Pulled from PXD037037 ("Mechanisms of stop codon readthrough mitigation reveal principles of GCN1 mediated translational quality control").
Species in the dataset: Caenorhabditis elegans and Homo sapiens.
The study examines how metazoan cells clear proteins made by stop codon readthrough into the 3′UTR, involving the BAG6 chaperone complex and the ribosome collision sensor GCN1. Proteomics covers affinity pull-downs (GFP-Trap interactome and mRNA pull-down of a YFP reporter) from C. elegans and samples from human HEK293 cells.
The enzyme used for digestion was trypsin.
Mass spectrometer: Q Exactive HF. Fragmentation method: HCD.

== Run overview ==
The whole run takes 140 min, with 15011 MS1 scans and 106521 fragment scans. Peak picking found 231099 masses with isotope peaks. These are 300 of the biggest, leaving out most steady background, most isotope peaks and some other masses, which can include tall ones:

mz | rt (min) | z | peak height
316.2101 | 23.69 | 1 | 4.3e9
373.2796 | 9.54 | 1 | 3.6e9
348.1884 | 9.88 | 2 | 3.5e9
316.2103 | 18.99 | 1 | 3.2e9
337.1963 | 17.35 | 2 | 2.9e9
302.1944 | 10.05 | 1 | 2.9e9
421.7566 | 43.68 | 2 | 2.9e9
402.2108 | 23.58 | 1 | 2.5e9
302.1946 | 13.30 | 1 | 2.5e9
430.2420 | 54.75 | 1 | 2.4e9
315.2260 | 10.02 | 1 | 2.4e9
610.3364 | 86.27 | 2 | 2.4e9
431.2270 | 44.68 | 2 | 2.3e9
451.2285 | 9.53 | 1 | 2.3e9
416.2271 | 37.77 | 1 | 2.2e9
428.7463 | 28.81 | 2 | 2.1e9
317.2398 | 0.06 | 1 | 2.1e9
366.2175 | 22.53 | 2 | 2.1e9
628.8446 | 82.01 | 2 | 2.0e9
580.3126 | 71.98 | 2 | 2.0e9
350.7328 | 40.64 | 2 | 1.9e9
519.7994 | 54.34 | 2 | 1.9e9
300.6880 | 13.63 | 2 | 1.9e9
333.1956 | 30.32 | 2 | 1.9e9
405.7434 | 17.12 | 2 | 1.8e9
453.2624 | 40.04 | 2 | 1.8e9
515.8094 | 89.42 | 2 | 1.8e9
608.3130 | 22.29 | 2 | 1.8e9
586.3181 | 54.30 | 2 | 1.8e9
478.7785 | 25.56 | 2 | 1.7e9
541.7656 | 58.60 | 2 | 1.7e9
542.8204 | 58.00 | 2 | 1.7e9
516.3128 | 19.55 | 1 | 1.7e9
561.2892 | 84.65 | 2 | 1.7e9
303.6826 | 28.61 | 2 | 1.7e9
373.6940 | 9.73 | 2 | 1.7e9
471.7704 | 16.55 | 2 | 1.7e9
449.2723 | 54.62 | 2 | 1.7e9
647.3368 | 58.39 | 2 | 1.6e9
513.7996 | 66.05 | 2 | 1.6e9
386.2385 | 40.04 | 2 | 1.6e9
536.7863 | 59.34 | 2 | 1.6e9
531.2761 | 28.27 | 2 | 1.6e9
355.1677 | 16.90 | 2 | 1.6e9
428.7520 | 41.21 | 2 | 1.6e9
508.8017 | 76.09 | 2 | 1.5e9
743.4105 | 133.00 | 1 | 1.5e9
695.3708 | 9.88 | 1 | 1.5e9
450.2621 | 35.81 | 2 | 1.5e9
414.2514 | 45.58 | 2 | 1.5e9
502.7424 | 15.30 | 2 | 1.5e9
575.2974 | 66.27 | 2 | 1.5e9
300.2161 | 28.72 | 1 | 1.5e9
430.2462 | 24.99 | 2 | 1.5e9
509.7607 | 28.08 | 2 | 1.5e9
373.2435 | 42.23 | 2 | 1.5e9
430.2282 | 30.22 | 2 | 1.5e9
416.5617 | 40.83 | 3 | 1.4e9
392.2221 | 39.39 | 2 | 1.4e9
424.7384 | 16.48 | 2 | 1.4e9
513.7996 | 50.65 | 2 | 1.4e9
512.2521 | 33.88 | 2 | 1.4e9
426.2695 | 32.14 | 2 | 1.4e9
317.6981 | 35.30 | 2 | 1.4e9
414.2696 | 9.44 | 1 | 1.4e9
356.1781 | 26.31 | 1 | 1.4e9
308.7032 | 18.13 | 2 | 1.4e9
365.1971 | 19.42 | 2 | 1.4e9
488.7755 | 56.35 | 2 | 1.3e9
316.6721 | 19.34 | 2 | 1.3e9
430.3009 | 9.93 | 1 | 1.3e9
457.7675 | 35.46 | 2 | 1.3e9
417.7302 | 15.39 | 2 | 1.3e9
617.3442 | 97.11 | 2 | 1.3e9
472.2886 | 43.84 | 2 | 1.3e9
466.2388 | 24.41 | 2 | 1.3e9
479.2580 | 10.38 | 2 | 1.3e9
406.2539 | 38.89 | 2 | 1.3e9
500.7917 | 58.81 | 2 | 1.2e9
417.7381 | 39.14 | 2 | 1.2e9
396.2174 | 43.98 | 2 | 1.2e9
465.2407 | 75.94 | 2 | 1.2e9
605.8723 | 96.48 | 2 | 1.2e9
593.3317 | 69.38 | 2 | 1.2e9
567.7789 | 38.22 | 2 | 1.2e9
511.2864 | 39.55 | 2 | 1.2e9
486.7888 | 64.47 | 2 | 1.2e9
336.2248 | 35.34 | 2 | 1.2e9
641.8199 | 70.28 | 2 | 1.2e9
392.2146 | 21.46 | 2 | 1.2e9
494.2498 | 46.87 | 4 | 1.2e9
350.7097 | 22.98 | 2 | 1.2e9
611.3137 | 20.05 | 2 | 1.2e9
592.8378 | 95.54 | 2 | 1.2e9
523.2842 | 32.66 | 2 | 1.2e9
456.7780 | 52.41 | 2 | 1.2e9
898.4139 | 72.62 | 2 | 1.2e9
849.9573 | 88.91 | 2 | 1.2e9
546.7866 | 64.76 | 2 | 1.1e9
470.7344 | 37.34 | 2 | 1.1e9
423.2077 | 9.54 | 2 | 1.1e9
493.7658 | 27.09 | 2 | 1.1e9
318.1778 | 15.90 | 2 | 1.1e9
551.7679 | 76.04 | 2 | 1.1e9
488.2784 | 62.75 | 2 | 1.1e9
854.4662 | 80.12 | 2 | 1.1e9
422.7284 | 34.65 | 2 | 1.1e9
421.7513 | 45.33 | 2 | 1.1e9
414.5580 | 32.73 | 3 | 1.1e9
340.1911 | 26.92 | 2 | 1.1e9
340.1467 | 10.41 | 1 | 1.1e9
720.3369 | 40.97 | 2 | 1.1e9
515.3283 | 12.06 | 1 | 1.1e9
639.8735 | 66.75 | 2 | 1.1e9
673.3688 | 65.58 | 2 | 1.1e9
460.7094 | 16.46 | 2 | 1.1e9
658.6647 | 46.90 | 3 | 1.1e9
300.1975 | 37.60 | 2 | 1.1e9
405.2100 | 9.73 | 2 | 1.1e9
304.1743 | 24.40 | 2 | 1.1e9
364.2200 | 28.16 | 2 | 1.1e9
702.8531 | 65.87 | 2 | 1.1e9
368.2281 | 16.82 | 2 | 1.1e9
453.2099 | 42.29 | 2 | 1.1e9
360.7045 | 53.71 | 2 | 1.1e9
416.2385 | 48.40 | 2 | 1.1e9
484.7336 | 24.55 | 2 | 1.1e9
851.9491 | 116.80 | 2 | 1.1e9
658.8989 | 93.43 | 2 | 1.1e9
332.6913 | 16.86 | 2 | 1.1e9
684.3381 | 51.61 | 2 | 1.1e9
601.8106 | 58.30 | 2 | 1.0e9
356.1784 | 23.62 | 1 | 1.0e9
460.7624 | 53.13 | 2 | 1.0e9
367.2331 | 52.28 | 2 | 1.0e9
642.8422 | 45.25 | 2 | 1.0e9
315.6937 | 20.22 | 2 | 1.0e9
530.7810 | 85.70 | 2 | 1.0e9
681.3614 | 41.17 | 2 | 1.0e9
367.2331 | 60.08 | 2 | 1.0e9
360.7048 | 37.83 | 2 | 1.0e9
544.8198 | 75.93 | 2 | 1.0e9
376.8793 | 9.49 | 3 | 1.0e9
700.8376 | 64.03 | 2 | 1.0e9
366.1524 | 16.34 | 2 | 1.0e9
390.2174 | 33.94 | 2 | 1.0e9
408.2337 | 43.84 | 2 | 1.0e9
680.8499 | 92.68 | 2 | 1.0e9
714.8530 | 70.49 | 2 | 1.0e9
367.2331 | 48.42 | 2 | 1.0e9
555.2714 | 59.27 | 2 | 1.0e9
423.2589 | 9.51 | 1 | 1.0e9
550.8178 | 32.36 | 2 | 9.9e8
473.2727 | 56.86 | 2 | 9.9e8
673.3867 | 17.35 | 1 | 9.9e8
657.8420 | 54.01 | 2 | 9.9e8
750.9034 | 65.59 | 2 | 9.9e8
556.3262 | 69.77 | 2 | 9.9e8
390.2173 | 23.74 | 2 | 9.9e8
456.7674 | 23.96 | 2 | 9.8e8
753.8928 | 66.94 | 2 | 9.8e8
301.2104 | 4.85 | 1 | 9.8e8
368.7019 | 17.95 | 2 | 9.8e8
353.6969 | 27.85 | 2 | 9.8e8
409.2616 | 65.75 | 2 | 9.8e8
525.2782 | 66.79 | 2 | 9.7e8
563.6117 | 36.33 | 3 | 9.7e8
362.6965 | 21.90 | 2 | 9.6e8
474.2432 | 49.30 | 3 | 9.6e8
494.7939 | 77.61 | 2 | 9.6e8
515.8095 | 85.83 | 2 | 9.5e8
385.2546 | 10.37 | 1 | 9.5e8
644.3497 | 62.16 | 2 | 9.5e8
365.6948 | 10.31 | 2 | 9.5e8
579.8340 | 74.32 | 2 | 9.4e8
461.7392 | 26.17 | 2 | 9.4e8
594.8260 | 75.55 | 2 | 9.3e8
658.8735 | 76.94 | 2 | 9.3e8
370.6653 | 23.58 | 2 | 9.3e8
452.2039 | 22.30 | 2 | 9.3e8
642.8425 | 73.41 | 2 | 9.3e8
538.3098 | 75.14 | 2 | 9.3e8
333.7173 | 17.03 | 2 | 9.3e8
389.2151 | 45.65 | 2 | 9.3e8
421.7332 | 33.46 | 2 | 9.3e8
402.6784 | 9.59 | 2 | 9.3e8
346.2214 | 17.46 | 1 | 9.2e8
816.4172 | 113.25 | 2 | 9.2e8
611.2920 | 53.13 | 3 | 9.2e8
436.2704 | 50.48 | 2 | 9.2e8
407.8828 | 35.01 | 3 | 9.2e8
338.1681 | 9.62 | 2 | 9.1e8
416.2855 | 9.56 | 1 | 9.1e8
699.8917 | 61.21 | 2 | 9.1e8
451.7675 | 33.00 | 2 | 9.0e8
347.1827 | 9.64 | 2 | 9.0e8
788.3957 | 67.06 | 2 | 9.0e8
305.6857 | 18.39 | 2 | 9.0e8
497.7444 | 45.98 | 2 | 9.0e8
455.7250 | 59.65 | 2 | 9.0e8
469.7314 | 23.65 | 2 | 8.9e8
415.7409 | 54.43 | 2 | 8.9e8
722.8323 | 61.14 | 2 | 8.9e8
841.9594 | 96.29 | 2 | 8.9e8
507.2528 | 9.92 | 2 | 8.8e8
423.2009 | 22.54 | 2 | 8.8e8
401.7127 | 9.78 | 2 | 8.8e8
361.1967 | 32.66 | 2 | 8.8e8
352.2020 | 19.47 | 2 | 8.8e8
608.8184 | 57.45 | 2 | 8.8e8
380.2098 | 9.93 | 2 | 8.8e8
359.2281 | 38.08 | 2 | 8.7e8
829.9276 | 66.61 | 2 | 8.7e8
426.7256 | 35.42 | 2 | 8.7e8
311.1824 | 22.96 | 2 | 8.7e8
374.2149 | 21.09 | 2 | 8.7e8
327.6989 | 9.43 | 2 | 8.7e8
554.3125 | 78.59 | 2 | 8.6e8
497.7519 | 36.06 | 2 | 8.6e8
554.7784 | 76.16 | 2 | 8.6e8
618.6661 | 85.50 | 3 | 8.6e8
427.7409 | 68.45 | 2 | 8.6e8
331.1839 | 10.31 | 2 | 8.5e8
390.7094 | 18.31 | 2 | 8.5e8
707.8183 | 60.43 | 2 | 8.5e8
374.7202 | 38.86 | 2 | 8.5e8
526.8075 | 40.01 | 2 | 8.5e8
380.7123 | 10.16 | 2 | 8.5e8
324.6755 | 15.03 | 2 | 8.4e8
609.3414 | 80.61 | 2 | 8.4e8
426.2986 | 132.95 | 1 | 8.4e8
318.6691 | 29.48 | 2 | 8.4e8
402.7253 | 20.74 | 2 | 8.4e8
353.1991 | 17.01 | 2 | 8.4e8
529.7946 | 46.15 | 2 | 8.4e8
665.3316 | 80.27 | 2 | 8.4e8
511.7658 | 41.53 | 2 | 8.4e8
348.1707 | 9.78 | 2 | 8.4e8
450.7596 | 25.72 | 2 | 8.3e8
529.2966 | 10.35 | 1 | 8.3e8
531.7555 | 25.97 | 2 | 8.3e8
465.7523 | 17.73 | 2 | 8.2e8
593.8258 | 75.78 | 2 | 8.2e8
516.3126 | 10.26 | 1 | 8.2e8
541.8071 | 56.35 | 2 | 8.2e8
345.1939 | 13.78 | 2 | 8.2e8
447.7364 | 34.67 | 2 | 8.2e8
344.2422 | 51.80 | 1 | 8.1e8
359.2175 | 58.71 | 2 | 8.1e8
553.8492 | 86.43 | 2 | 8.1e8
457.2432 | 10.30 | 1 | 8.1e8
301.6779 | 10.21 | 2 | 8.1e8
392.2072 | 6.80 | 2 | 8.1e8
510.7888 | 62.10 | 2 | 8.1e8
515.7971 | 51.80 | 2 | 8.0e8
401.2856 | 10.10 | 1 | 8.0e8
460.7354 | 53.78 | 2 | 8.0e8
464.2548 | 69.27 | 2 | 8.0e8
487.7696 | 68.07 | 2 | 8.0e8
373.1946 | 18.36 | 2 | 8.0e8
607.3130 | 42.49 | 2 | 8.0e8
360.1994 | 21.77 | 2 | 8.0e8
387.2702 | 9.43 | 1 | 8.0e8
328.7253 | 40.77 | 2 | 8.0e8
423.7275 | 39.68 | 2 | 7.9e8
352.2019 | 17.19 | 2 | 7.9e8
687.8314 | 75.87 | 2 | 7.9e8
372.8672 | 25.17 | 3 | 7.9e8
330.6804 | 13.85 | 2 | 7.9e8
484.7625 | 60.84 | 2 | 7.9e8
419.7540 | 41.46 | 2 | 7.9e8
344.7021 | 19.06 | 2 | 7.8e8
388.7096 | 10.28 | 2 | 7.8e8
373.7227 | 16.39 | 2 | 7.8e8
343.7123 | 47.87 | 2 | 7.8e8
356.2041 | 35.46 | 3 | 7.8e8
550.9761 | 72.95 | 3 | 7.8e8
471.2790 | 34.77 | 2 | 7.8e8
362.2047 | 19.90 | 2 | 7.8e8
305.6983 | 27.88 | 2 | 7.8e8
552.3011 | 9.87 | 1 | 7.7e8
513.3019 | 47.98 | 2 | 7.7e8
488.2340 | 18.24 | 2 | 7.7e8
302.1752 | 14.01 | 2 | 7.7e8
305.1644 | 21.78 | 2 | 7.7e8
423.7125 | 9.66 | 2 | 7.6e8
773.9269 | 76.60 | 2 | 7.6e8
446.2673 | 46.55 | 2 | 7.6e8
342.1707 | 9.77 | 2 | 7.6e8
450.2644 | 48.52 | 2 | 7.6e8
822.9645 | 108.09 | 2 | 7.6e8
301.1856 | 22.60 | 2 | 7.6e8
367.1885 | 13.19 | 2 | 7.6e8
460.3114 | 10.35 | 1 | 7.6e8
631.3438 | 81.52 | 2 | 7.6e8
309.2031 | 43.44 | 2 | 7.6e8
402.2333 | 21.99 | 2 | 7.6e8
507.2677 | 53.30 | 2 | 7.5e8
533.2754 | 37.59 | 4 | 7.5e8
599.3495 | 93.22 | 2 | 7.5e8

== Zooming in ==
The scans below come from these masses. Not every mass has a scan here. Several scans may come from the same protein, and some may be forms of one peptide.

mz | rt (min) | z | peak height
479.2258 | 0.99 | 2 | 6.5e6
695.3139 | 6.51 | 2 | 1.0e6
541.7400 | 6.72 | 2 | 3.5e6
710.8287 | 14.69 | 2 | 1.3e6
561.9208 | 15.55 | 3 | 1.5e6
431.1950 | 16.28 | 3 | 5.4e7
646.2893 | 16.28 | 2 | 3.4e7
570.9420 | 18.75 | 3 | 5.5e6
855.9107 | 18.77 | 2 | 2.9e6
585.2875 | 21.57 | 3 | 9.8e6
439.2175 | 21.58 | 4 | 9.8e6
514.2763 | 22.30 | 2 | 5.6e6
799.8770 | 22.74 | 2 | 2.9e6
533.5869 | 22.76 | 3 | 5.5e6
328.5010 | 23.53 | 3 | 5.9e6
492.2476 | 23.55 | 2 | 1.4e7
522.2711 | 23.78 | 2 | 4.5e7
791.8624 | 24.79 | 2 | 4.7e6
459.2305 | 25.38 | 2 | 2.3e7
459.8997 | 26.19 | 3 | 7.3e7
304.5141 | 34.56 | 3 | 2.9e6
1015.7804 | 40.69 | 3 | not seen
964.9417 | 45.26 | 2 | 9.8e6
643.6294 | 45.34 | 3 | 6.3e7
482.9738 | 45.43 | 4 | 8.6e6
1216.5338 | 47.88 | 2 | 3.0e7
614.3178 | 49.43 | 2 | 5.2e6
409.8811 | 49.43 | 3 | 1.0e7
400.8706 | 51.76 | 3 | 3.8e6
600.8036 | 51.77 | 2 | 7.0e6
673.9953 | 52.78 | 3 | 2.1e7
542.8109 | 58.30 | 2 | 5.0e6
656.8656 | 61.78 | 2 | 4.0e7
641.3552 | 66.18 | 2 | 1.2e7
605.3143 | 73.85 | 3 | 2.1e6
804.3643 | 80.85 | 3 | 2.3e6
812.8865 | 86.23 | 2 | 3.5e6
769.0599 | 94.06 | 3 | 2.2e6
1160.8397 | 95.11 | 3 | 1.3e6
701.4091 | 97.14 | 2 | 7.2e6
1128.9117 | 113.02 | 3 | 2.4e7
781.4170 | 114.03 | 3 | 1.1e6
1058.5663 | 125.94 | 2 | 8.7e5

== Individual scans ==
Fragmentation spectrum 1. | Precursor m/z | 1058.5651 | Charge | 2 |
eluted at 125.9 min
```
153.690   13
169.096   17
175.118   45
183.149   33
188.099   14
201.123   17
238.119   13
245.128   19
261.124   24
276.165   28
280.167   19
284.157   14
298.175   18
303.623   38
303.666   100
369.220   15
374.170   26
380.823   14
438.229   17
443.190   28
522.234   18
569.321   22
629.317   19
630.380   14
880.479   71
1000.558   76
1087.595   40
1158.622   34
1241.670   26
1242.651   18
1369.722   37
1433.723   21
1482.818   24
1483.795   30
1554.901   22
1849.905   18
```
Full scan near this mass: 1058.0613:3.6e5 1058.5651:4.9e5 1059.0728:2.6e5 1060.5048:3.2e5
Peaks accounted for:
mz,ion
175.118,y1
238.119,b3-H2O
280.167,int. SPL-H2O
298.175,int. SPL
369.220,b4
438.229,b5-H2O
569.321,b6
1000.558,y9
1087.595,y10
1158.622,y11
1241.670,y12-CH4SO
1369.722,y13-CH4SO
1433.723,y13
Best match: ASPLSLLQM(+15.99)ASPSGLC(+57.02)VLVR selected as M+1
Confidence: highly likely, 90%

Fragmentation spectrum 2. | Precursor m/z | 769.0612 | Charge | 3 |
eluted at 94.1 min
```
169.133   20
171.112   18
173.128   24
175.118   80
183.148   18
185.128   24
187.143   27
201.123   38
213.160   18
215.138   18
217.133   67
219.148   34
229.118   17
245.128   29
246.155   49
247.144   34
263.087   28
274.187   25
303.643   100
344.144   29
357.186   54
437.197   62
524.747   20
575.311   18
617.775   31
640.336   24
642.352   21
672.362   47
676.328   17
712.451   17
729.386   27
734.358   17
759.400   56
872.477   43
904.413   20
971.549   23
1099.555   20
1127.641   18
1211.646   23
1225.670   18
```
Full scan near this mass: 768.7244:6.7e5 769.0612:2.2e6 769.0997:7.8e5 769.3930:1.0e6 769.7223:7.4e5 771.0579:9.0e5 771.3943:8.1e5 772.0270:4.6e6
Peaks accounted for: none made
Best match: unassigned

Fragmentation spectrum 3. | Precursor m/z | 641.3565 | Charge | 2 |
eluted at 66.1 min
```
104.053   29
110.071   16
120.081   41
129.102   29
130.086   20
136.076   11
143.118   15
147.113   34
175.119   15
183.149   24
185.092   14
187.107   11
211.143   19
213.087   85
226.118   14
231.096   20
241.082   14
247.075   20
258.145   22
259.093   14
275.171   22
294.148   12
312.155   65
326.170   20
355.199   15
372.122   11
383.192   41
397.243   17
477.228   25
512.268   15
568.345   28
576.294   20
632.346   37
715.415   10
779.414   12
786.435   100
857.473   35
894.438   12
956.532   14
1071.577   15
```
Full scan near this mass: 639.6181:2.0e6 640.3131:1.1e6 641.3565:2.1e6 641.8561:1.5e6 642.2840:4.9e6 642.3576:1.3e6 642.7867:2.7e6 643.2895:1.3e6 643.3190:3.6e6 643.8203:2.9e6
Peaks accounted for:
mz,ion
129.102,y1-H2O
130.086,y1-NH3
147.113,y1
183.149,a2
185.092,int. PD-CO
187.107,int. VS
211.143,b2
213.087,int. PD
258.145,y2-NH3
275.171,y2
312.155,int. PDV
326.170,b3
383.192,int. PDVA
397.243,int. PIVS
477.228,y4
512.268,int. PIVSD
576.294,y5
632.346,precursor-H2O^2
786.435,y7
857.473,y8
956.532,y9
1071.577,y10
Best match: IPDVAPIVSDQK
Confidence: almost certain, 99%

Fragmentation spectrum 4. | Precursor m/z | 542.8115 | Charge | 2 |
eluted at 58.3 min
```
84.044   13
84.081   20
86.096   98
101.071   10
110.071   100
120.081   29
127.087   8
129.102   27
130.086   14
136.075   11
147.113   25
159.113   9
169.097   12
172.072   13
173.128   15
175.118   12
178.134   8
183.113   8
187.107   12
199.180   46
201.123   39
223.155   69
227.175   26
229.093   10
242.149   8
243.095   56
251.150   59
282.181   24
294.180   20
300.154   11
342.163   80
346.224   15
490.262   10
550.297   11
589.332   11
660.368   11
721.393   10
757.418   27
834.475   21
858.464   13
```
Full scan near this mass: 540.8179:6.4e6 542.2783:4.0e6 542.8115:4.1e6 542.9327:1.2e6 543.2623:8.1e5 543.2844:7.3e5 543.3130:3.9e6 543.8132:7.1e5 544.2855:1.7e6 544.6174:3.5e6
Peaks accounted for:
mz,ion
84.044,imm E-H2O
84.081,imm K-NH3
86.096,imm L/I
110.071,imm H
129.102,y1-H2O
130.086,y1-NH3
136.075,imm Y
147.113,y1
223.155,a2
251.150,b2
300.154,int. LGE
346.224,b3-H2O
550.297,b5
721.393,y6
834.475,y7
Best match: IHLGEKPYK
Confidence: highly likely, 90%
Runners-up: IHIGEKPYK (less likely, 5%)
Another precursor seems to contribute: LITPAVVSER, 2+, precursor 542.82. Ions: y1 175.118, b2 227.175, y4 490.262, y5 589.332, y6 660.368, y7 757.418, y8 858.464

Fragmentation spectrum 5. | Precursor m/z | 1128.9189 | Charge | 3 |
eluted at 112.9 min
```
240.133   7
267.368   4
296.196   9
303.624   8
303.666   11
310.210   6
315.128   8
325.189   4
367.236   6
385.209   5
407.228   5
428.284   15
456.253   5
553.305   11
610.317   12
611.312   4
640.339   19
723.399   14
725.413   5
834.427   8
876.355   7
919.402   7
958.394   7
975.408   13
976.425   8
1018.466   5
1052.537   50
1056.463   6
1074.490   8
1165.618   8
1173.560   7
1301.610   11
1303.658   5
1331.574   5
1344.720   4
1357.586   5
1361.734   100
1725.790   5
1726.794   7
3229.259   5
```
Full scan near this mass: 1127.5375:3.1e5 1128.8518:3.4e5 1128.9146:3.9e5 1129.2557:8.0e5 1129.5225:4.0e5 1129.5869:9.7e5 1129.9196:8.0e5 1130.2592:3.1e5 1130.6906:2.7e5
Peaks accounted for:
mz,ion
296.196,int. PVV
310.210,int. IPV
315.128,int. AEN
367.236,int. PVVA
456.253,y4
553.305,y5
610.317,int. PVVAEN
640.339,y6
876.355,b8
958.394,b9-NH3
975.408,b9
1052.537,y10
1056.463,b10-H2O
1074.490,b10
1165.618,y11
1173.560,b11
1301.610,b12
1344.720,y13-NH3
1361.734,y13
Best match: ATM(+15.99)AQNENVVVQPVVAENIPVIPLSDSPPPSR
Confidence: highly likely, 90%

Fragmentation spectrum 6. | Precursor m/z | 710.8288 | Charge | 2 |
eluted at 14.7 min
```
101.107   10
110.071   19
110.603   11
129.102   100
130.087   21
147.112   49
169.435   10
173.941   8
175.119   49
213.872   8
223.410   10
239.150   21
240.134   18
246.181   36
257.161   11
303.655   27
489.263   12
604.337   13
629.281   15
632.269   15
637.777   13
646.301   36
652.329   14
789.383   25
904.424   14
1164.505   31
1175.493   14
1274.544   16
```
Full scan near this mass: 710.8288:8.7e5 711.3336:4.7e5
Peaks accounted for: none made
Best match: no peptide assigned

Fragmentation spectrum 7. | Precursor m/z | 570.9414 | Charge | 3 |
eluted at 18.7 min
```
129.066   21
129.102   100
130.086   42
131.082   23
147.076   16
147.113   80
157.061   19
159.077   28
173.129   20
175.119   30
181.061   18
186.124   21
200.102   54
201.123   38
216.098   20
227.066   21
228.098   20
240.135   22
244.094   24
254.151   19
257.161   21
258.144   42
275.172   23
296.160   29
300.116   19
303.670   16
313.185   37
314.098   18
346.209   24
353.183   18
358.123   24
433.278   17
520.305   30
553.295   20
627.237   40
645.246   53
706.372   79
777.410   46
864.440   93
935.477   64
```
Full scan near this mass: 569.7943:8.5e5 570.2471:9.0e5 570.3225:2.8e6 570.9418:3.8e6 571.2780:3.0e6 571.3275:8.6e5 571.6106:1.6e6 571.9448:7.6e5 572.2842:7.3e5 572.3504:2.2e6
Peaks accounted for:
mz,ion
129.066,int. AG
129.102,y1-H2O
130.086,y1-NH3
131.082,int. SA-CO
147.113,y1
159.077,int. SA
173.129,int. SL-CO
186.124,int. GK
201.123,int. SL
216.098,a2
227.066,b2-NH3
244.094,b2
314.098,b3-NH3
433.278,y4
520.305,y5
645.246,b7-H2O
706.372,y7
777.410,y8
864.440,y9
935.477,y10
Best match: QDSSSASLASAGESTGKK
Confidence: highly likely, 90%

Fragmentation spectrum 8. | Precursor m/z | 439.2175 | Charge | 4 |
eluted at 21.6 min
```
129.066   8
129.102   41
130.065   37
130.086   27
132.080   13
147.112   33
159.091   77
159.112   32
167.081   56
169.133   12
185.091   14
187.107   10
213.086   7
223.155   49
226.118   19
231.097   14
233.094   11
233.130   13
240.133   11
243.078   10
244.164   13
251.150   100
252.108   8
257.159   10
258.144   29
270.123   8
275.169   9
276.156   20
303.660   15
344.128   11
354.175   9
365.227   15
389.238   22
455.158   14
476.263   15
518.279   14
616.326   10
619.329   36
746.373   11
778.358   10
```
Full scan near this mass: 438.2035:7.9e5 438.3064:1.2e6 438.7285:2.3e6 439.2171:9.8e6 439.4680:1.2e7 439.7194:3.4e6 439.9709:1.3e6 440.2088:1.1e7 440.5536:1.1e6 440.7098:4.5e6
Peaks accounted for:
mz,ion
129.102,y1-H2O
130.086,y1-NH3
147.112,y1
159.091,imm W
223.155,a2
251.150,b2
257.159,y2-H2O
258.144,y2-NH3
275.169,y2
354.175,int. PQQ
476.263,b4
778.358,y6
Best match: HLPQQWSVDHNHQK
Confidence: highly likely, 90%

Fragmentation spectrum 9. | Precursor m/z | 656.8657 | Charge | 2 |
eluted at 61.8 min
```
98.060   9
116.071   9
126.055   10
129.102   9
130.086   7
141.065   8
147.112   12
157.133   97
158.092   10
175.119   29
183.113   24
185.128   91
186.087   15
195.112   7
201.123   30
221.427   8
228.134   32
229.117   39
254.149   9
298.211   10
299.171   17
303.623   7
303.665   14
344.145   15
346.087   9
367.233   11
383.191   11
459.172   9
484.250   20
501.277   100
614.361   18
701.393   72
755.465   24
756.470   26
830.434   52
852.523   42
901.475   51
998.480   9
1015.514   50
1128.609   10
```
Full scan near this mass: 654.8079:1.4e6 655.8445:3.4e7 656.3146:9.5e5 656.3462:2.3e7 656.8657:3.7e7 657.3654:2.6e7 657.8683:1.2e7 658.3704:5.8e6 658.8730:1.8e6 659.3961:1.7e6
Peaks accounted for:
mz,ion
157.133,a2
158.092,y1-NH3
175.119,y1
183.113,int. SL-H2O
185.128,b2
186.087,int. NA
201.123,int. SL
228.134,int. LN
298.211,b3
299.171,int. LNA
484.250,y4-NH3
501.277,y4
614.361,y5
701.393,y6
830.434,y7
901.475,y8
998.480,y9-NH3
1015.514,y9
Best match: ALLNAESLPTQR
Confidence: almost certain, 99%
Another precursor seems to contribute: LDDDPPPSTLLK, 2+, precursor 655.84. Ions: y1 147.112, b2 229.117, b3 344.145, b4 459.172, y7 755.465, y8 852.523

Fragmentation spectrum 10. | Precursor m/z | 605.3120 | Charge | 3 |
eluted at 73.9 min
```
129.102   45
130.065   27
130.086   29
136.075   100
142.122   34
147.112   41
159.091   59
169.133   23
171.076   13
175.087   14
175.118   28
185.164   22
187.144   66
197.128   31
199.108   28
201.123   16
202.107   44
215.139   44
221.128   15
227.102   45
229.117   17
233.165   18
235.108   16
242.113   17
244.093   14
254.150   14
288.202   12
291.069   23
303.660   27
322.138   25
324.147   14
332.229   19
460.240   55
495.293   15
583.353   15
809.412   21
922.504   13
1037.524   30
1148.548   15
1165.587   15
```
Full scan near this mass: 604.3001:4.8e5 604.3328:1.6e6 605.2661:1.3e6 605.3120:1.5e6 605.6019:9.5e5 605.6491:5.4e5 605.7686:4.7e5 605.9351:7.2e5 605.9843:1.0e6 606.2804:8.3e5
Peaks accounted for:
mz,ion
129.102,y1-H2O
130.086,y1-NH3
136.075,imm Y
147.112,y1
187.144,a2
197.128,b2-H2O
215.139,b2
322.138,int. SAY
332.229,y2
495.293,y3
809.412,y6
922.504,y7
1037.524,y8
1148.548,y9-NH3
1165.587,y9
Best match: ITSAYLQDIENAYK(+57.02)K
Confidence: highly likely, 90%

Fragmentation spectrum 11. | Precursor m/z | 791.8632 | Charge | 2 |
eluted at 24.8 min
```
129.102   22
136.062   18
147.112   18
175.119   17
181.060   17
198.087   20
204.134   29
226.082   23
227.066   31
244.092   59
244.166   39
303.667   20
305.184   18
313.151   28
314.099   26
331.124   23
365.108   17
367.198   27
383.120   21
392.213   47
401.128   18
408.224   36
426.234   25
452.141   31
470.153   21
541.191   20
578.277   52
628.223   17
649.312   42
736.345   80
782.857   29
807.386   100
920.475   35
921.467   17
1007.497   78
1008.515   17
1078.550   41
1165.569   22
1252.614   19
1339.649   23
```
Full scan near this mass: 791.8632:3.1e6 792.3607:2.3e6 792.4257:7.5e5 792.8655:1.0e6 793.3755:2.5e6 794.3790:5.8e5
Compared with scan 7, this peptide measures about 128.09 Da lighter. The peaks in common include that scan's b2 and y1. Moved by the same mass: scan 7's y4 to 305.184 (y3 here), y5 to 392.213 (y4 here), y7 to 578.277 (y6 here), y8 to 649.312 (y7 here), y9 to 736.345 (y8 here).
Peaks accounted for:
mz,ion
129.102,y1-H2O
147.112,y1
204.134,y2
226.082,b2-H2O
227.066,b2-NH3
244.092,b2
305.184,y3
314.099,b3-NH3
331.124,b3
392.213,y4
401.128,b4-NH3
578.277,y6
649.312,y7
736.345,y8
782.857,precursor-H2O^2
807.386,y9
920.475,y10
1007.497,y11
1078.550,y12
1165.569,y13
1252.614,y14
1339.649,y15
Best match: QDSSSASLASAGESTGK
Confidence: almost certain, 99%

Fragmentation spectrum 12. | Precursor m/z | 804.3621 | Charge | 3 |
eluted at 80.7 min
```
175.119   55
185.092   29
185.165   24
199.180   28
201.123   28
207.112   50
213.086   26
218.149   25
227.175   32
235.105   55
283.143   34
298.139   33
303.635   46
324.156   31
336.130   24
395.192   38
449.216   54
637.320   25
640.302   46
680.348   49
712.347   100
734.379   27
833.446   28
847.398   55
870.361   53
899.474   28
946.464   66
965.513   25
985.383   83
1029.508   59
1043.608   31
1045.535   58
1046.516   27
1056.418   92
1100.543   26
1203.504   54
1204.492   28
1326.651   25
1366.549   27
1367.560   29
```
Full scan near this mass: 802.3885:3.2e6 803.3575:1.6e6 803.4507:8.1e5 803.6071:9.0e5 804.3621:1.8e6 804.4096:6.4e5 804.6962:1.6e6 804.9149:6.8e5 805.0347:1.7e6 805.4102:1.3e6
Peaks accounted for:
mz,ion
175.119,y1
185.092,a2
213.086,b2
640.302,y5
847.398,b9
870.361,y7
946.464,b10
985.383,y8
1045.535,b11
1056.418,y9
1203.504,y10
1366.549,y11
1367.560,y11 13C
Best match: DPPPPGTQGVVYFADDDNTYSR
Confidence: highly likely, 90%

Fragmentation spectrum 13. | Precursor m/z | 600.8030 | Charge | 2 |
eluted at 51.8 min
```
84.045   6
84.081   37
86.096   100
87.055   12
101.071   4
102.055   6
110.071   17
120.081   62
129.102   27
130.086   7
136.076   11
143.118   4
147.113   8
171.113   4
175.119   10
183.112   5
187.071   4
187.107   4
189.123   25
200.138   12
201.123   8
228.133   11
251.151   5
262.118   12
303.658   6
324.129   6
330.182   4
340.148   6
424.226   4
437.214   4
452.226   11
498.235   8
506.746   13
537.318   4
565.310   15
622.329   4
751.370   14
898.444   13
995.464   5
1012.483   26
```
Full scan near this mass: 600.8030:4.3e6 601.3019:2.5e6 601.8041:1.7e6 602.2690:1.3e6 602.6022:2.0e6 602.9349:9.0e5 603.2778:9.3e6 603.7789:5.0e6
Peaks accounted for:
mz,ion
84.045,imm E-H2O
84.081,imm K-NH3
86.096,imm L/I
87.055,imm N
102.055,imm E
110.071,imm H
120.081,imm F
171.113,y2-H2O
187.071,int. GE
189.123,y2
200.138,int. NL-CO
228.133,int. NL
251.151,int. HL
262.118,int. FN
324.129,int. GEH
437.214,int. GEHL
452.226,b4
498.235,b9-NH3^2
506.746,b9^2
565.310,b5
622.329,b6
751.370,b7
898.444,b8
995.464,b9-NH3
1012.483,b9
Best match: KGEHLGEFNLG
Confidence: almost certain, 99%

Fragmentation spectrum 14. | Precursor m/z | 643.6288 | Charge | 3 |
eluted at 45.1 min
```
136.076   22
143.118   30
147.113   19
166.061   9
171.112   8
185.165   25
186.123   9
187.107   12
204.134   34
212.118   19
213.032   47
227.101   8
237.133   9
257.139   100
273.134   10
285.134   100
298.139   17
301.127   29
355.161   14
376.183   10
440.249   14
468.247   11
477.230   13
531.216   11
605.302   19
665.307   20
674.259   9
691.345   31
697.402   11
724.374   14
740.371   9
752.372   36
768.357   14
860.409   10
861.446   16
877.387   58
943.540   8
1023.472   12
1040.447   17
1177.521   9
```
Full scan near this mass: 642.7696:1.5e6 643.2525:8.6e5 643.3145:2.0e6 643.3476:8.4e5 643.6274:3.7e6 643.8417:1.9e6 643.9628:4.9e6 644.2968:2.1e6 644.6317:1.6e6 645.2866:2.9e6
Peaks accounted for:
mz,ion
136.076,imm Y
143.118,int. GI-CO
147.113,y1
171.112,int. GI
186.123,y2-H2O
187.107,y2-NH3
204.134,y2
227.101,int. PE
257.139,a2
273.134,int. HY-CO
285.134,b2
298.139,int. PEA
301.127,int. HY
355.161,int. PEAG
376.183,y4
468.247,int. PEAGI
477.230,y5
605.302,int. PEAGIH
665.307,y7
724.374,a7
752.372,b7
768.357,b14-H2O^2
877.387,y9
1040.447,y10
1177.521,y11
Best match: HFPEAGIHYPDSTTGDGK
Confidence: almost certain, 99%

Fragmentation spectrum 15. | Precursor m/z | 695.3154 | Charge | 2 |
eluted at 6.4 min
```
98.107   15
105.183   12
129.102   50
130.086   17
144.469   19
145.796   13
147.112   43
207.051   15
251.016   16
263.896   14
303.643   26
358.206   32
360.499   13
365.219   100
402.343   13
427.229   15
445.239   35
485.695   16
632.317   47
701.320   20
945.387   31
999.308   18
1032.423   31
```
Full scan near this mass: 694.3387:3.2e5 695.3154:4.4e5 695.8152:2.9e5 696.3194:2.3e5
Peaks accounted for:
mz,ion
129.102,y1-H2O
130.086,y1-NH3
147.112,y1
358.206,y3
427.229,y4-H2O
445.239,y4
701.320,b5
945.387,b7
1032.423,b8
Best match: K(+58.01)RNEDEDSPNK
Confidence: less likely, 30%
Runners-up: something else (more likely than not, 70%)

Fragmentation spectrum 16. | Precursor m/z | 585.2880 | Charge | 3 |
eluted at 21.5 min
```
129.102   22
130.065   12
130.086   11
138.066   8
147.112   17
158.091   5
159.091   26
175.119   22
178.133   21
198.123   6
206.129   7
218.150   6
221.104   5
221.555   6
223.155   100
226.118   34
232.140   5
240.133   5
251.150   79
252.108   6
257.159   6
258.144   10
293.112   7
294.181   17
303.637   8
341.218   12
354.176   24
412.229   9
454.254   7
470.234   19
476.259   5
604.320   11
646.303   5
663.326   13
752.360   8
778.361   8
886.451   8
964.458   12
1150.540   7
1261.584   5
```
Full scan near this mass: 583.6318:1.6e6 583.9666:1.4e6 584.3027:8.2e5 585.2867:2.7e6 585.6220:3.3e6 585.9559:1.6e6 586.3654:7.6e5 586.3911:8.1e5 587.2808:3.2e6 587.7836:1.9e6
Same neutral mass as scan 8, at another charge and at about the same time. Shared peaks include that scan's b2, b4, y1 and y6.
Peaks accounted for:
mz,ion
129.102,y1-H2O
130.086,y1-NH3
147.112,y1
159.091,imm W
198.123,int. PQ-CO
223.155,a2
226.118,int. PQ
251.150,b2
252.108,int. HN
257.159,y2-H2O
258.144,y2-NH3
354.176,int. PQQ
412.229,y3
476.259,b4
604.320,b5
646.303,y5-NH3
663.326,y5
752.360,y12^2
778.361,y6
964.458,y8
1150.540,y9
1261.584,y10-NH3
Best match: HLPQQWSVDHNHQK
Confidence: almost certain, 99%

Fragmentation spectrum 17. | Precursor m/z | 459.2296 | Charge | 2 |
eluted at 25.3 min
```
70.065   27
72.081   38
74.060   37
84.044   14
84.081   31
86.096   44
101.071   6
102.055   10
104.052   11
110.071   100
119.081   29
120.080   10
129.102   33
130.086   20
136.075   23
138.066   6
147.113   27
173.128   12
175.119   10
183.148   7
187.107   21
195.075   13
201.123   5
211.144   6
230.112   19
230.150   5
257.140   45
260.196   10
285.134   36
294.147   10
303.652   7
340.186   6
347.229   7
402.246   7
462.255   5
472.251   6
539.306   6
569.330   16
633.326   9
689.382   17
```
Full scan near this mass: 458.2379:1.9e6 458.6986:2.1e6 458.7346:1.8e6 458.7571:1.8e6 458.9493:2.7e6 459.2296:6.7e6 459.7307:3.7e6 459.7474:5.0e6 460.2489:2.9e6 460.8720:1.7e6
Peaks accounted for:
mz,ion
70.065,imm P
84.044,imm E-H2O
84.081,imm K-NH3
86.096,imm L/I
102.055,imm E
104.052,imm M
110.071,imm H
120.080,imm F
129.102,y1-H2O
130.086,y1-NH3
147.113,y1
183.148,int. PI-CO
211.144,int. PI
230.150,y2-CH4SO
257.140,a2
285.134,b2
294.147,y2
303.652,b5-H2O^2
340.186,int. PIE
569.330,y5-CH4SO
633.326,y5
Best match: HFPIEM(+15.99)K
Confidence: highly likely, 90%

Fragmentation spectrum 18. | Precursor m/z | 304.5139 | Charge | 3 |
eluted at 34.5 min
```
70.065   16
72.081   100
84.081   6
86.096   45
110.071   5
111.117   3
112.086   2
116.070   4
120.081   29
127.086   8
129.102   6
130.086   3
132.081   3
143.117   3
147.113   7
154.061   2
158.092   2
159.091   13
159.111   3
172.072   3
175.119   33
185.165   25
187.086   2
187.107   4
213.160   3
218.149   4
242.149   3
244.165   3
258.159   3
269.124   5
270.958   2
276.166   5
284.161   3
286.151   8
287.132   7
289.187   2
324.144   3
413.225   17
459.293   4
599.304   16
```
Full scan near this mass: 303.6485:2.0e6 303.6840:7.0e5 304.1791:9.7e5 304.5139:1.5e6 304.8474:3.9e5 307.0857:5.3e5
Peaks accounted for:
mz,ion
72.081,imm V
86.096,imm L/I
110.071,imm H
112.086,imm R-NH3
158.092,y1-NH3
159.091,imm W
175.119,y1
185.165,a2
213.160,b2
258.159,y2-H2O
276.166,y2
324.144,int. WH
413.225,y3
599.304,y4
Best match: VLVWHTR selected as M+1
Confidence: almost certain, 98%

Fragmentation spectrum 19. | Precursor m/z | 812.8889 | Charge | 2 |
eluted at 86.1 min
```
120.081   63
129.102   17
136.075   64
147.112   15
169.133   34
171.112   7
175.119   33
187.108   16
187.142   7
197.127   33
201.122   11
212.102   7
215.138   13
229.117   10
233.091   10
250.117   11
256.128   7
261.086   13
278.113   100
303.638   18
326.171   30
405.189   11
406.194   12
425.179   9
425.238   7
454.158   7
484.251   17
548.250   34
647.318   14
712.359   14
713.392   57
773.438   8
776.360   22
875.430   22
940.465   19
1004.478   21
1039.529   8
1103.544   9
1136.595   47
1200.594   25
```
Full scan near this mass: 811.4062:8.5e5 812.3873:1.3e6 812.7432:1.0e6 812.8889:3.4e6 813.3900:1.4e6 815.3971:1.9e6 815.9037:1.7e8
Peaks accounted for:
mz,ion
120.081,imm F
136.075,imm Y
169.133,int. PV-CO
175.119,y1
197.127,int. PV
201.122,int. VE-CO
229.117,int. VE
250.117,a2
261.086,b2-NH3
278.113,b2
326.171,int. PVE
425.179,b3
425.238,int. PVEV
484.251,y4-CH4SO
548.250,y4
647.318,y5
712.359,y6-CH4SO
776.360,y6
875.430,y7
1004.478,y8
1103.544,y9
1136.595,y10-CH4SO
1200.594,y10
Best match: YNFPVEVEVPM(+15.99)ER
Confidence: almost certain, 99%

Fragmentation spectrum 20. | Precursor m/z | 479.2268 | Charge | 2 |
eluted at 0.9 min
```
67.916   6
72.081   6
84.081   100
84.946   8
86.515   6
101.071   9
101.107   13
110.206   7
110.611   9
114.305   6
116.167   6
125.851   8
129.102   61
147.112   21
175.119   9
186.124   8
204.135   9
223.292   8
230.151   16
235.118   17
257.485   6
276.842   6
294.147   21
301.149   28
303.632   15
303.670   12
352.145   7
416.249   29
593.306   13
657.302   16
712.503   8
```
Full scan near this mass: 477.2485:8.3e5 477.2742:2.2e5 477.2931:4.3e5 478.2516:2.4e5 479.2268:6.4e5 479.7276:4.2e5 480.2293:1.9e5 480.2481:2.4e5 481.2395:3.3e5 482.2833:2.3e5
Peaks accounted for:
mz,ion
84.081,imm K-NH3
101.107,a1
129.102,y1-H2O
147.112,y1
186.124,b2
230.151,y2-CH4SO
294.147,y2
301.149,b3
593.306,y5-CH4SO
657.302,y5
Best match: KGDPHEM(+15.99)K
Confidence: almost certain, 98%

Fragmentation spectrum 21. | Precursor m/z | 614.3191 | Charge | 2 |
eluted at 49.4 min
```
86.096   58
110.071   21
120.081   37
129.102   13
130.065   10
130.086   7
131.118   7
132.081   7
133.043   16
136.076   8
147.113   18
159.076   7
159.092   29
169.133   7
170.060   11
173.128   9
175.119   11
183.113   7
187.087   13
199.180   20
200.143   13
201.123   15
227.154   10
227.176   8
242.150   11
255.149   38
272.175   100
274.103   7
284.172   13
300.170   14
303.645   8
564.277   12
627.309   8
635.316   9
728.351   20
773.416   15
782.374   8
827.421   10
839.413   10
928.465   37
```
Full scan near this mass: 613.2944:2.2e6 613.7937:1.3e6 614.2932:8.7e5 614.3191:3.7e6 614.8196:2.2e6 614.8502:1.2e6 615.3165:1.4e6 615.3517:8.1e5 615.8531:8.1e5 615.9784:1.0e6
Peaks accounted for:
mz,ion
86.096,imm L/I
110.071,imm H
129.102,y1-H2O
130.086,y1-NH3
133.043,imm C(cam)
147.113,y1
159.092,imm W
173.128,int. TV-CO
183.113,int. TV-H2O
201.123,int. TV
272.175,a2
284.172,y2
300.170,b2
728.351,y6
827.421,y7
928.465,y8
Best match: WITVGNC(+57.02)LHK
Confidence: almost certain, 99%

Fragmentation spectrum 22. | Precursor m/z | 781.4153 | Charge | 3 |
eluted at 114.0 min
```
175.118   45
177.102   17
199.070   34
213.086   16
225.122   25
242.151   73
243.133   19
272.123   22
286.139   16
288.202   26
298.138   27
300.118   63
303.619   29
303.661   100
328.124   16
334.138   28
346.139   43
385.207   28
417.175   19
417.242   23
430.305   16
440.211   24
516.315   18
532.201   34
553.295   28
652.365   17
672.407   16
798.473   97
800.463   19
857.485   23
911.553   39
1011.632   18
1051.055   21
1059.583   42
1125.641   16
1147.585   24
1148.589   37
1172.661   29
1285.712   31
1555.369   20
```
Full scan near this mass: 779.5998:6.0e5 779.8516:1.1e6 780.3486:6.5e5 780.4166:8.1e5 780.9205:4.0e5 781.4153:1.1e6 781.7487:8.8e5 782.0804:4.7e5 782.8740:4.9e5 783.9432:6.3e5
Peaks accounted for:
mz,ion
175.118,y1
225.122,b2-NH3
242.151,b2
417.242,y3
516.315,y4
672.407,y6
800.463,y7
857.485,y8
1051.055,y19^2
1059.583,y10
1172.661,y11
Best match: LQYSDALEHLLTTGQGVVLER
Confidence: highly likely, 90%

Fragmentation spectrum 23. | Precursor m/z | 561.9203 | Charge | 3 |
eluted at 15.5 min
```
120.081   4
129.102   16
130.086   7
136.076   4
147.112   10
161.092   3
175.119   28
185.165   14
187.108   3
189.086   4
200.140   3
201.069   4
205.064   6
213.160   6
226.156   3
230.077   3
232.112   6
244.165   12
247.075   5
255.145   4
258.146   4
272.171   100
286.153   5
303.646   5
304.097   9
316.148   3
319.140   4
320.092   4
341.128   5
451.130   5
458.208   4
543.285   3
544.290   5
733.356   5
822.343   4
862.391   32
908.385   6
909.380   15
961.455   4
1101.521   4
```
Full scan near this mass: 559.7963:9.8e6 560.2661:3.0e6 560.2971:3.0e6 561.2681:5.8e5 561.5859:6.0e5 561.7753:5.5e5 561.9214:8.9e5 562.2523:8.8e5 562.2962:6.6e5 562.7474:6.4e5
Peaks accounted for:
mz,ion
175.119,y1
205.064,int. GM(+15.99)
247.075,b2
255.145,y2-NH3
272.171,y2
304.097,b3
320.092,int. DGM(+15.99)
451.130,b4
Best match: MDGM(+15.99)VPGNHQGRDPR selected as M+1
Confidence: about even, 55%
Runners-up: something else (about even, 45%)

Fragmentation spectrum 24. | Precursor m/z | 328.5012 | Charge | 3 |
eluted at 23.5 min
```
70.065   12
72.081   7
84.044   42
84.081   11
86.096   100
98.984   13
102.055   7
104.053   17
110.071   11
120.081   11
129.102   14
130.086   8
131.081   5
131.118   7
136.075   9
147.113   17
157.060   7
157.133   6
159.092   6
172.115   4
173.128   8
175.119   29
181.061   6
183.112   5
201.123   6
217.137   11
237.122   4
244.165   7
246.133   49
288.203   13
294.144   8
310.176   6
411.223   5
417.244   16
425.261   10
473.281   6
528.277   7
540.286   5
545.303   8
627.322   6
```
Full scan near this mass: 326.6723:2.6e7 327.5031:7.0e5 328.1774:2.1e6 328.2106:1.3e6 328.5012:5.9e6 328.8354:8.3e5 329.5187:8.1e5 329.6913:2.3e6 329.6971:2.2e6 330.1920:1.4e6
Peaks accounted for:
mz,ion
84.044,imm E-H2O
86.096,imm L/I
102.055,a1
110.071,imm H
175.119,y1
288.203,y2
425.261,y3
540.286,y4
627.322,y5
Best match: ENLSDHLR
Confidence: almost certain, 99%

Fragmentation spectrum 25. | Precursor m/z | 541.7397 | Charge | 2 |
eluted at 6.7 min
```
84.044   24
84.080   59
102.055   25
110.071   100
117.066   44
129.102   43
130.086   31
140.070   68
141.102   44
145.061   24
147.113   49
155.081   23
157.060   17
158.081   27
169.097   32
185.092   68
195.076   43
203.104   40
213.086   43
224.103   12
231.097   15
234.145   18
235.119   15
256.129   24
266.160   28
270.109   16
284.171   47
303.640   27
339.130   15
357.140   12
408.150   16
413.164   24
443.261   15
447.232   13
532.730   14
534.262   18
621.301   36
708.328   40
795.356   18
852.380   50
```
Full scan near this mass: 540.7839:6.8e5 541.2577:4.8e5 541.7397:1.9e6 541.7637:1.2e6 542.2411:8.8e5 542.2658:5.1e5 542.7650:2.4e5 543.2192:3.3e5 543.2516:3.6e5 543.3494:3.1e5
Peaks accounted for:
mz,ion
84.044,imm E-H2O
84.080,imm K-NH3
102.055,a1
110.071,imm H
117.066,int. GS-CO
129.102,y1-H2O
130.086,y1-NH3
145.061,int. GS
147.113,y1
203.104,a2
213.086,b2-H2O
231.097,b2
266.160,y2-H2O
270.109,b3-H2O
284.171,y2
357.140,b4-H2O
447.232,y3
532.730,precursor-H2O^2
534.262,y4
621.301,y5
708.328,y6
795.356,y7
852.380,y8
Best match: ETGSSSSYHK
Confidence: almost certain, 99%

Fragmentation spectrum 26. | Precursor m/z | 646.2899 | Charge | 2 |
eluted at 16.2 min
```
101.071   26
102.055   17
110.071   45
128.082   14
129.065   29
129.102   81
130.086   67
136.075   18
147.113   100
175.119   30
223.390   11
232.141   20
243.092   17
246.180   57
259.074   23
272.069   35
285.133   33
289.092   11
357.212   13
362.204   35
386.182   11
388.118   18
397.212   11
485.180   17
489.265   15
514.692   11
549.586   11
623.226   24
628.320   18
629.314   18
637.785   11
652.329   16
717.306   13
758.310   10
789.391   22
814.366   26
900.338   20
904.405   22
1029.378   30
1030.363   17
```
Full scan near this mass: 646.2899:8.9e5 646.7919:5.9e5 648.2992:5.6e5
Peaks accounted for:
mz,ion
101.071,a1
102.055,imm E
110.071,imm H
129.102,y1-H2O
130.086,y1-NH3
136.075,imm Y
147.113,y1
246.180,y2
272.069,b2-NH3
289.092,b2
357.212,y3-H2O
485.180,b4-H2O
489.265,y4
514.692,b8-H2O^2
623.226,b5-NH3
637.785,precursor-NH3^2
652.329,y5
789.391,y6
900.338,b7-NH3
904.405,y7
1029.378,b8-NH3
Best match: QC(+57.02)VDHYNEVK
Confidence: almost certain, 99%

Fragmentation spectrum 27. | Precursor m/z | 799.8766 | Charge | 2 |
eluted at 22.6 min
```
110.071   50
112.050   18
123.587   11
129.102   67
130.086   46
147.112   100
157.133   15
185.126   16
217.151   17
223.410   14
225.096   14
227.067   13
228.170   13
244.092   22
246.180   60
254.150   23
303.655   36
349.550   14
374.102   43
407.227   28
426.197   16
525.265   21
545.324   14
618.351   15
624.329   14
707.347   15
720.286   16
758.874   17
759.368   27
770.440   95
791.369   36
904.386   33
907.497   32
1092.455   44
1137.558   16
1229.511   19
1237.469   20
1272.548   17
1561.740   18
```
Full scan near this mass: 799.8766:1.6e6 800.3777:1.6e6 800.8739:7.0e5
Peaks accounted for:
mz,ion
110.071,imm H
129.102,y1-H2O
130.086,y1-NH3
147.112,y1
227.067,b2-NH3
228.170,y2-H2O
244.092,b2
246.180,y2
374.102,b3-NH3
426.197,int. PQAE
525.265,int. PQAEV
545.324,y5
624.329,int. PQAEVV
770.440,y7
791.369,precursor-NH3^2
907.497,y8
1237.469,b11-NH3
Best match: QDM(+15.99)ATEHPQAEVVK
Confidence: highly likely, 90%

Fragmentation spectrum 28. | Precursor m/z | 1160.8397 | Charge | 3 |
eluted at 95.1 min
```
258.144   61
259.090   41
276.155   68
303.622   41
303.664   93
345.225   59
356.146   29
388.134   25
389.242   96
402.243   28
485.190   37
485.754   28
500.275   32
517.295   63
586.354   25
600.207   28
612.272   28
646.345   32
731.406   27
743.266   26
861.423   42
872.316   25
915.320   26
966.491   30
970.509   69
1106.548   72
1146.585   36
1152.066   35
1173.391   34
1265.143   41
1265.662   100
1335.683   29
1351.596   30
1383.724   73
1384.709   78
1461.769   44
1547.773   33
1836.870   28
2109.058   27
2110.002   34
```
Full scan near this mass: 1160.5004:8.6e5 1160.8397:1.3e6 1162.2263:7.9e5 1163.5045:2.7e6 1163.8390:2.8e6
Peaks accounted for:
mz,ion
258.144,y2-H2O
276.155,y2
303.664,y5^2
Best match: YDFYIN(+0.98)VC(+57.02)GPVSVSPC(+57.02)QPDSGAC(+57.02)QVAKSDEK selected as M+2
Confidence: less likely, 35%
Runners-up: YDFYINVC(+57.02)GPVSVSPC(+57.02)QPDSGAC(+57.02)Q(+0.98)VAKSDEK selected as M+2 (less likely, 10%); YDFYINVC(+57.02)GPVSVSPC(+57.02)QPDSGAC(+57.02)QVAKSDEK selected as M+3 (less likely, 10%); YDFYINVC(+57.02)GPVSVSPC(+57.02)Q(+0.98)PDSGAC(+57.02)QVAKSDEK selected as M+2 (less likely, 5%); something else (about even, 40%)

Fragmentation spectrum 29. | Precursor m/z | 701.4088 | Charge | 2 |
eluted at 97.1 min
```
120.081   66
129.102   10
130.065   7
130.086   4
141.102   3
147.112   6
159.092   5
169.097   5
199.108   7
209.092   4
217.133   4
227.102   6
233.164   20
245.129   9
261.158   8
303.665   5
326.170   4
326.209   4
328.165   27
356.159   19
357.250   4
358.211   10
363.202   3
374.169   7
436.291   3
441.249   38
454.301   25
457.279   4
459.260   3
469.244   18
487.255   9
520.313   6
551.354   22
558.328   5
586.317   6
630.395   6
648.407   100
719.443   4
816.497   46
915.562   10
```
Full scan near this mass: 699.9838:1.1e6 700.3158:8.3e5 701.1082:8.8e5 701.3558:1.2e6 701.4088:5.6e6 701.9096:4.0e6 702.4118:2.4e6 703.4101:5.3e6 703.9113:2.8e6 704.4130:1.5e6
Peaks accounted for:
mz,ion
120.081,imm F
129.102,y1-H2O
130.086,y1-NH3
141.102,int. PA-CO
147.112,y1
169.097,int. PA
199.108,a2
209.092,b2-H2O
217.133,int. PF-CO
227.102,b2
233.164,int. FL-CO
245.129,int. PF
261.158,int. FL
356.159,b3-H2O
357.250,y3
358.211,int. PFL
363.202,int. PAPP
374.169,b3
436.291,y4-H2O
454.301,y4
457.279,int. PFLV
459.260,a4
469.244,b4-H2O
487.255,b4
551.354,y5
558.328,a5
586.317,b5
648.407,y6
719.443,y7
816.497,y8
915.562,y9
Best match: EPFLVPAPPPPLK
Confidence: almost certain, 99%

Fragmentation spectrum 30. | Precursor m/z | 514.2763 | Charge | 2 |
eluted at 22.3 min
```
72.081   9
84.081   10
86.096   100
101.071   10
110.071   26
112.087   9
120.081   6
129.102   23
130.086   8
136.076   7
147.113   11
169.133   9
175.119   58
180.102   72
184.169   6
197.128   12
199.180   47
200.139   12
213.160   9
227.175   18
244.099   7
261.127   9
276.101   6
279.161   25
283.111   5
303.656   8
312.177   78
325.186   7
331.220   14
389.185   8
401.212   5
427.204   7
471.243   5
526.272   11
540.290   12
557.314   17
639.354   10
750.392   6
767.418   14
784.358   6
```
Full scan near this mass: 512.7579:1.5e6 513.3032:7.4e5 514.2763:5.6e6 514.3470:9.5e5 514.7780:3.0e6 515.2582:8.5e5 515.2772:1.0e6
Peaks accounted for:
mz,ion
86.096,imm L/I
112.087,imm R-NH3
175.119,y1
199.180,a2
227.175,b2
279.161,y4^2
331.220,y2
471.243,b4
540.290,y4-NH3
557.314,y4
784.358,y6-NH3
Best match: LLEDPERR
Confidence: highly likely, 90%

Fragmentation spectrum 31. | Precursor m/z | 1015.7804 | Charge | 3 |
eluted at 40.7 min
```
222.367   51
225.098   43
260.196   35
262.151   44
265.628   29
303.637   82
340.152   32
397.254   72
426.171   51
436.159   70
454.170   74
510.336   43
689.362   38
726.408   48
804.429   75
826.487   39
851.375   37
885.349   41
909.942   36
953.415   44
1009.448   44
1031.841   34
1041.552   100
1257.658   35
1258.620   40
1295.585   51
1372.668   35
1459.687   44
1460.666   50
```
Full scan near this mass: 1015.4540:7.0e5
Peaks accounted for:
mz,ion
225.098,int. SH
260.196,y2
397.254,y3
426.171,a4
436.159,b4-H2O
454.170,b4
510.336,y4
726.408,y6
885.349,b17-NH3^2
1009.448,precursor-NH3^3
1041.552,y9
1295.585,y24^2
1372.668,y12
1459.687,y13
Best match: NDSHPSSDKEEGEATSDSESEVSEIHIK selected as M+2
Confidence: highly likely, 90%

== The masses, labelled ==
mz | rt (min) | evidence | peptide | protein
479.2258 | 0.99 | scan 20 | KGDPHEM(+15.99)K | NDUFA10
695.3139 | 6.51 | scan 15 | K(+58.01)RNEDEDSPNK (only a guess) | RPL31, if the peptide is right
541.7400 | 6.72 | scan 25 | ETGSSSSYHK | NKTR
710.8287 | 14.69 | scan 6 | not assigned | -
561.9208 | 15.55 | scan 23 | MDGM(+15.99)VPGNHQGRDPR selected as M+1 (uncertain) | EXD2, if the peptide is right
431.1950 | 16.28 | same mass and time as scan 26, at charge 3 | QC(+57.02)VDHYNEVK | NDUFA10
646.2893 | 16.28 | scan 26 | QC(+57.02)VDHYNEVK | NDUFA10
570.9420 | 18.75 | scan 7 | QDSSSASLASAGESTGKK | NKTR
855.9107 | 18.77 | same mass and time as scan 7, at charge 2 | QDSSSASLASAGESTGKK | NKTR
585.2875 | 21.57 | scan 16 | HLPQQWSVDHNHQK | EXD2
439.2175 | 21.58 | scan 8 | HLPQQWSVDHNHQK | EXD2
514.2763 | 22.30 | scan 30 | LLEDPERR | EXD2
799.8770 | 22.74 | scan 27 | QDM(+15.99)ATEHPQAEVVK | NKTR
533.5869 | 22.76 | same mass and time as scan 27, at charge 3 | QDM(+15.99)ATEHPQAEVVK | NKTR
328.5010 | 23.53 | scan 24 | ENLSDHLR | NKTR
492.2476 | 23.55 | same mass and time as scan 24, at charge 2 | ENLSDHLR | NKTR
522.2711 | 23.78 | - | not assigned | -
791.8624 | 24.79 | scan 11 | QDSSSASLASAGESTGK | NKTR
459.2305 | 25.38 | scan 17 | HFPIEM(+15.99)K | EXD2
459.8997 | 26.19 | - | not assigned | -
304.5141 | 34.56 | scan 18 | VLVWHTR selected as M+1 | B3GAT3 (or a close relative)
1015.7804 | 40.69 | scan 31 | NDSHPSSDKEEGEATSDSESEVSEIHIK selected as M+2 | NKTR
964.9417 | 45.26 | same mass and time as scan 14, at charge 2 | HFPEAGIHYPDSTTGDGK | NDUFA10
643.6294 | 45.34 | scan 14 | HFPEAGIHYPDSTTGDGK | NDUFA10
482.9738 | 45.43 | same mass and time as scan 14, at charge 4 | HFPEAGIHYPDSTTGDGK | NDUFA10
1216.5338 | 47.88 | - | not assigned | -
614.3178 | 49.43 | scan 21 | WITVGNC(+57.02)LHK | TMEM11
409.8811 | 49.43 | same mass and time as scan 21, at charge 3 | WITVGNC(+57.02)LHK | TMEM11
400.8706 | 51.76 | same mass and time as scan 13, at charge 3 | KGEHLGEFNLG | PISD
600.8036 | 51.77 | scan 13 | KGEHLGEFNLG | PISD
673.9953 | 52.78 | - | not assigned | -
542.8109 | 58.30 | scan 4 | IHLGEKPYK | ZFP62 (or a close relative)
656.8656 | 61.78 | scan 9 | ALLNAESLPTQR | EXD2
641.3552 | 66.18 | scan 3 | IPDVAPIVSDQK | NKTR
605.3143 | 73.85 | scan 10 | ITSAYLQDIENAYK(+57.02)K | NDUFA10
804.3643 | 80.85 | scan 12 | DPPPPGTQGVVYFADDDNTYSR | B3GAT3
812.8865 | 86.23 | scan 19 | YNFPVEVEVPM(+15.99)ER | PRKDC
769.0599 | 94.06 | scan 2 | not assigned | -
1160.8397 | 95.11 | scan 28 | YDFYIN(+0.98)VC(+57.02)GPVSVSPC(+57.02)QPDSGAC(+57.02)QVAKSDEK selected as M+2 (only a guess) | IGF2R, if the peptide is right
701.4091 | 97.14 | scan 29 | EPFLVPAPPPPLK | MEPCE
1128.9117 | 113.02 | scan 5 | ATM(+15.99)AQNENVVVQPVVAENIPVIPLSDSPPPSR | NKTR
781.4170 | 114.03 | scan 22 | LQYSDALEHLLTTGQGVVLER | NDUFA10
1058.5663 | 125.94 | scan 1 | ASPLSLLQM(+15.99)ASPSGLC(+57.02)VLVR selected as M+1 | EXD2

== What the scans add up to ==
- Scans 1, 8, 9, 16, 17 and 30: 5 peptides of Exonuclease 3'-5' domain-containing protein 2 (EXD2, Q9NVH0, Homo sapiens). These scans cover residues 118-137, 442-448, 493-500, 508-519 and 594-607 of its 621 residues. Scan 23 may belong here too.
- Scans 3, 5, 7, 11, 24, 25, 27 and 31: 8 peptides of NK-tumor recognition protein (NKTR, P30414, Homo sapiens). These scans cover residues 312-323, 587-618, 657-666, 863-870, 901-928, 1164-1177 and 1194-1211 of its 1462 residues.
- Scans 10, 14, 20, 22 and 26: 5 peptides of NADH dehydrogenase [ubiquinone] 1 alpha subcomplex subunit 10, mitochondrial (NDUFA10, O95299, Homo sapiens). These scans cover residues 85-102, 141-161, 182-191 and 221-243 of its 355 residues.
- Scans 12 and 18: 2 peptides of Galactosylgalactosylxylosylprotein 3-beta-glucuronosyltransferase 3 (B3GAT3, O94766, Homo sapiens). These scans cover residues 180-201 and 304-310 of its 335 residues. 1 of the peptides could also come from a close relative.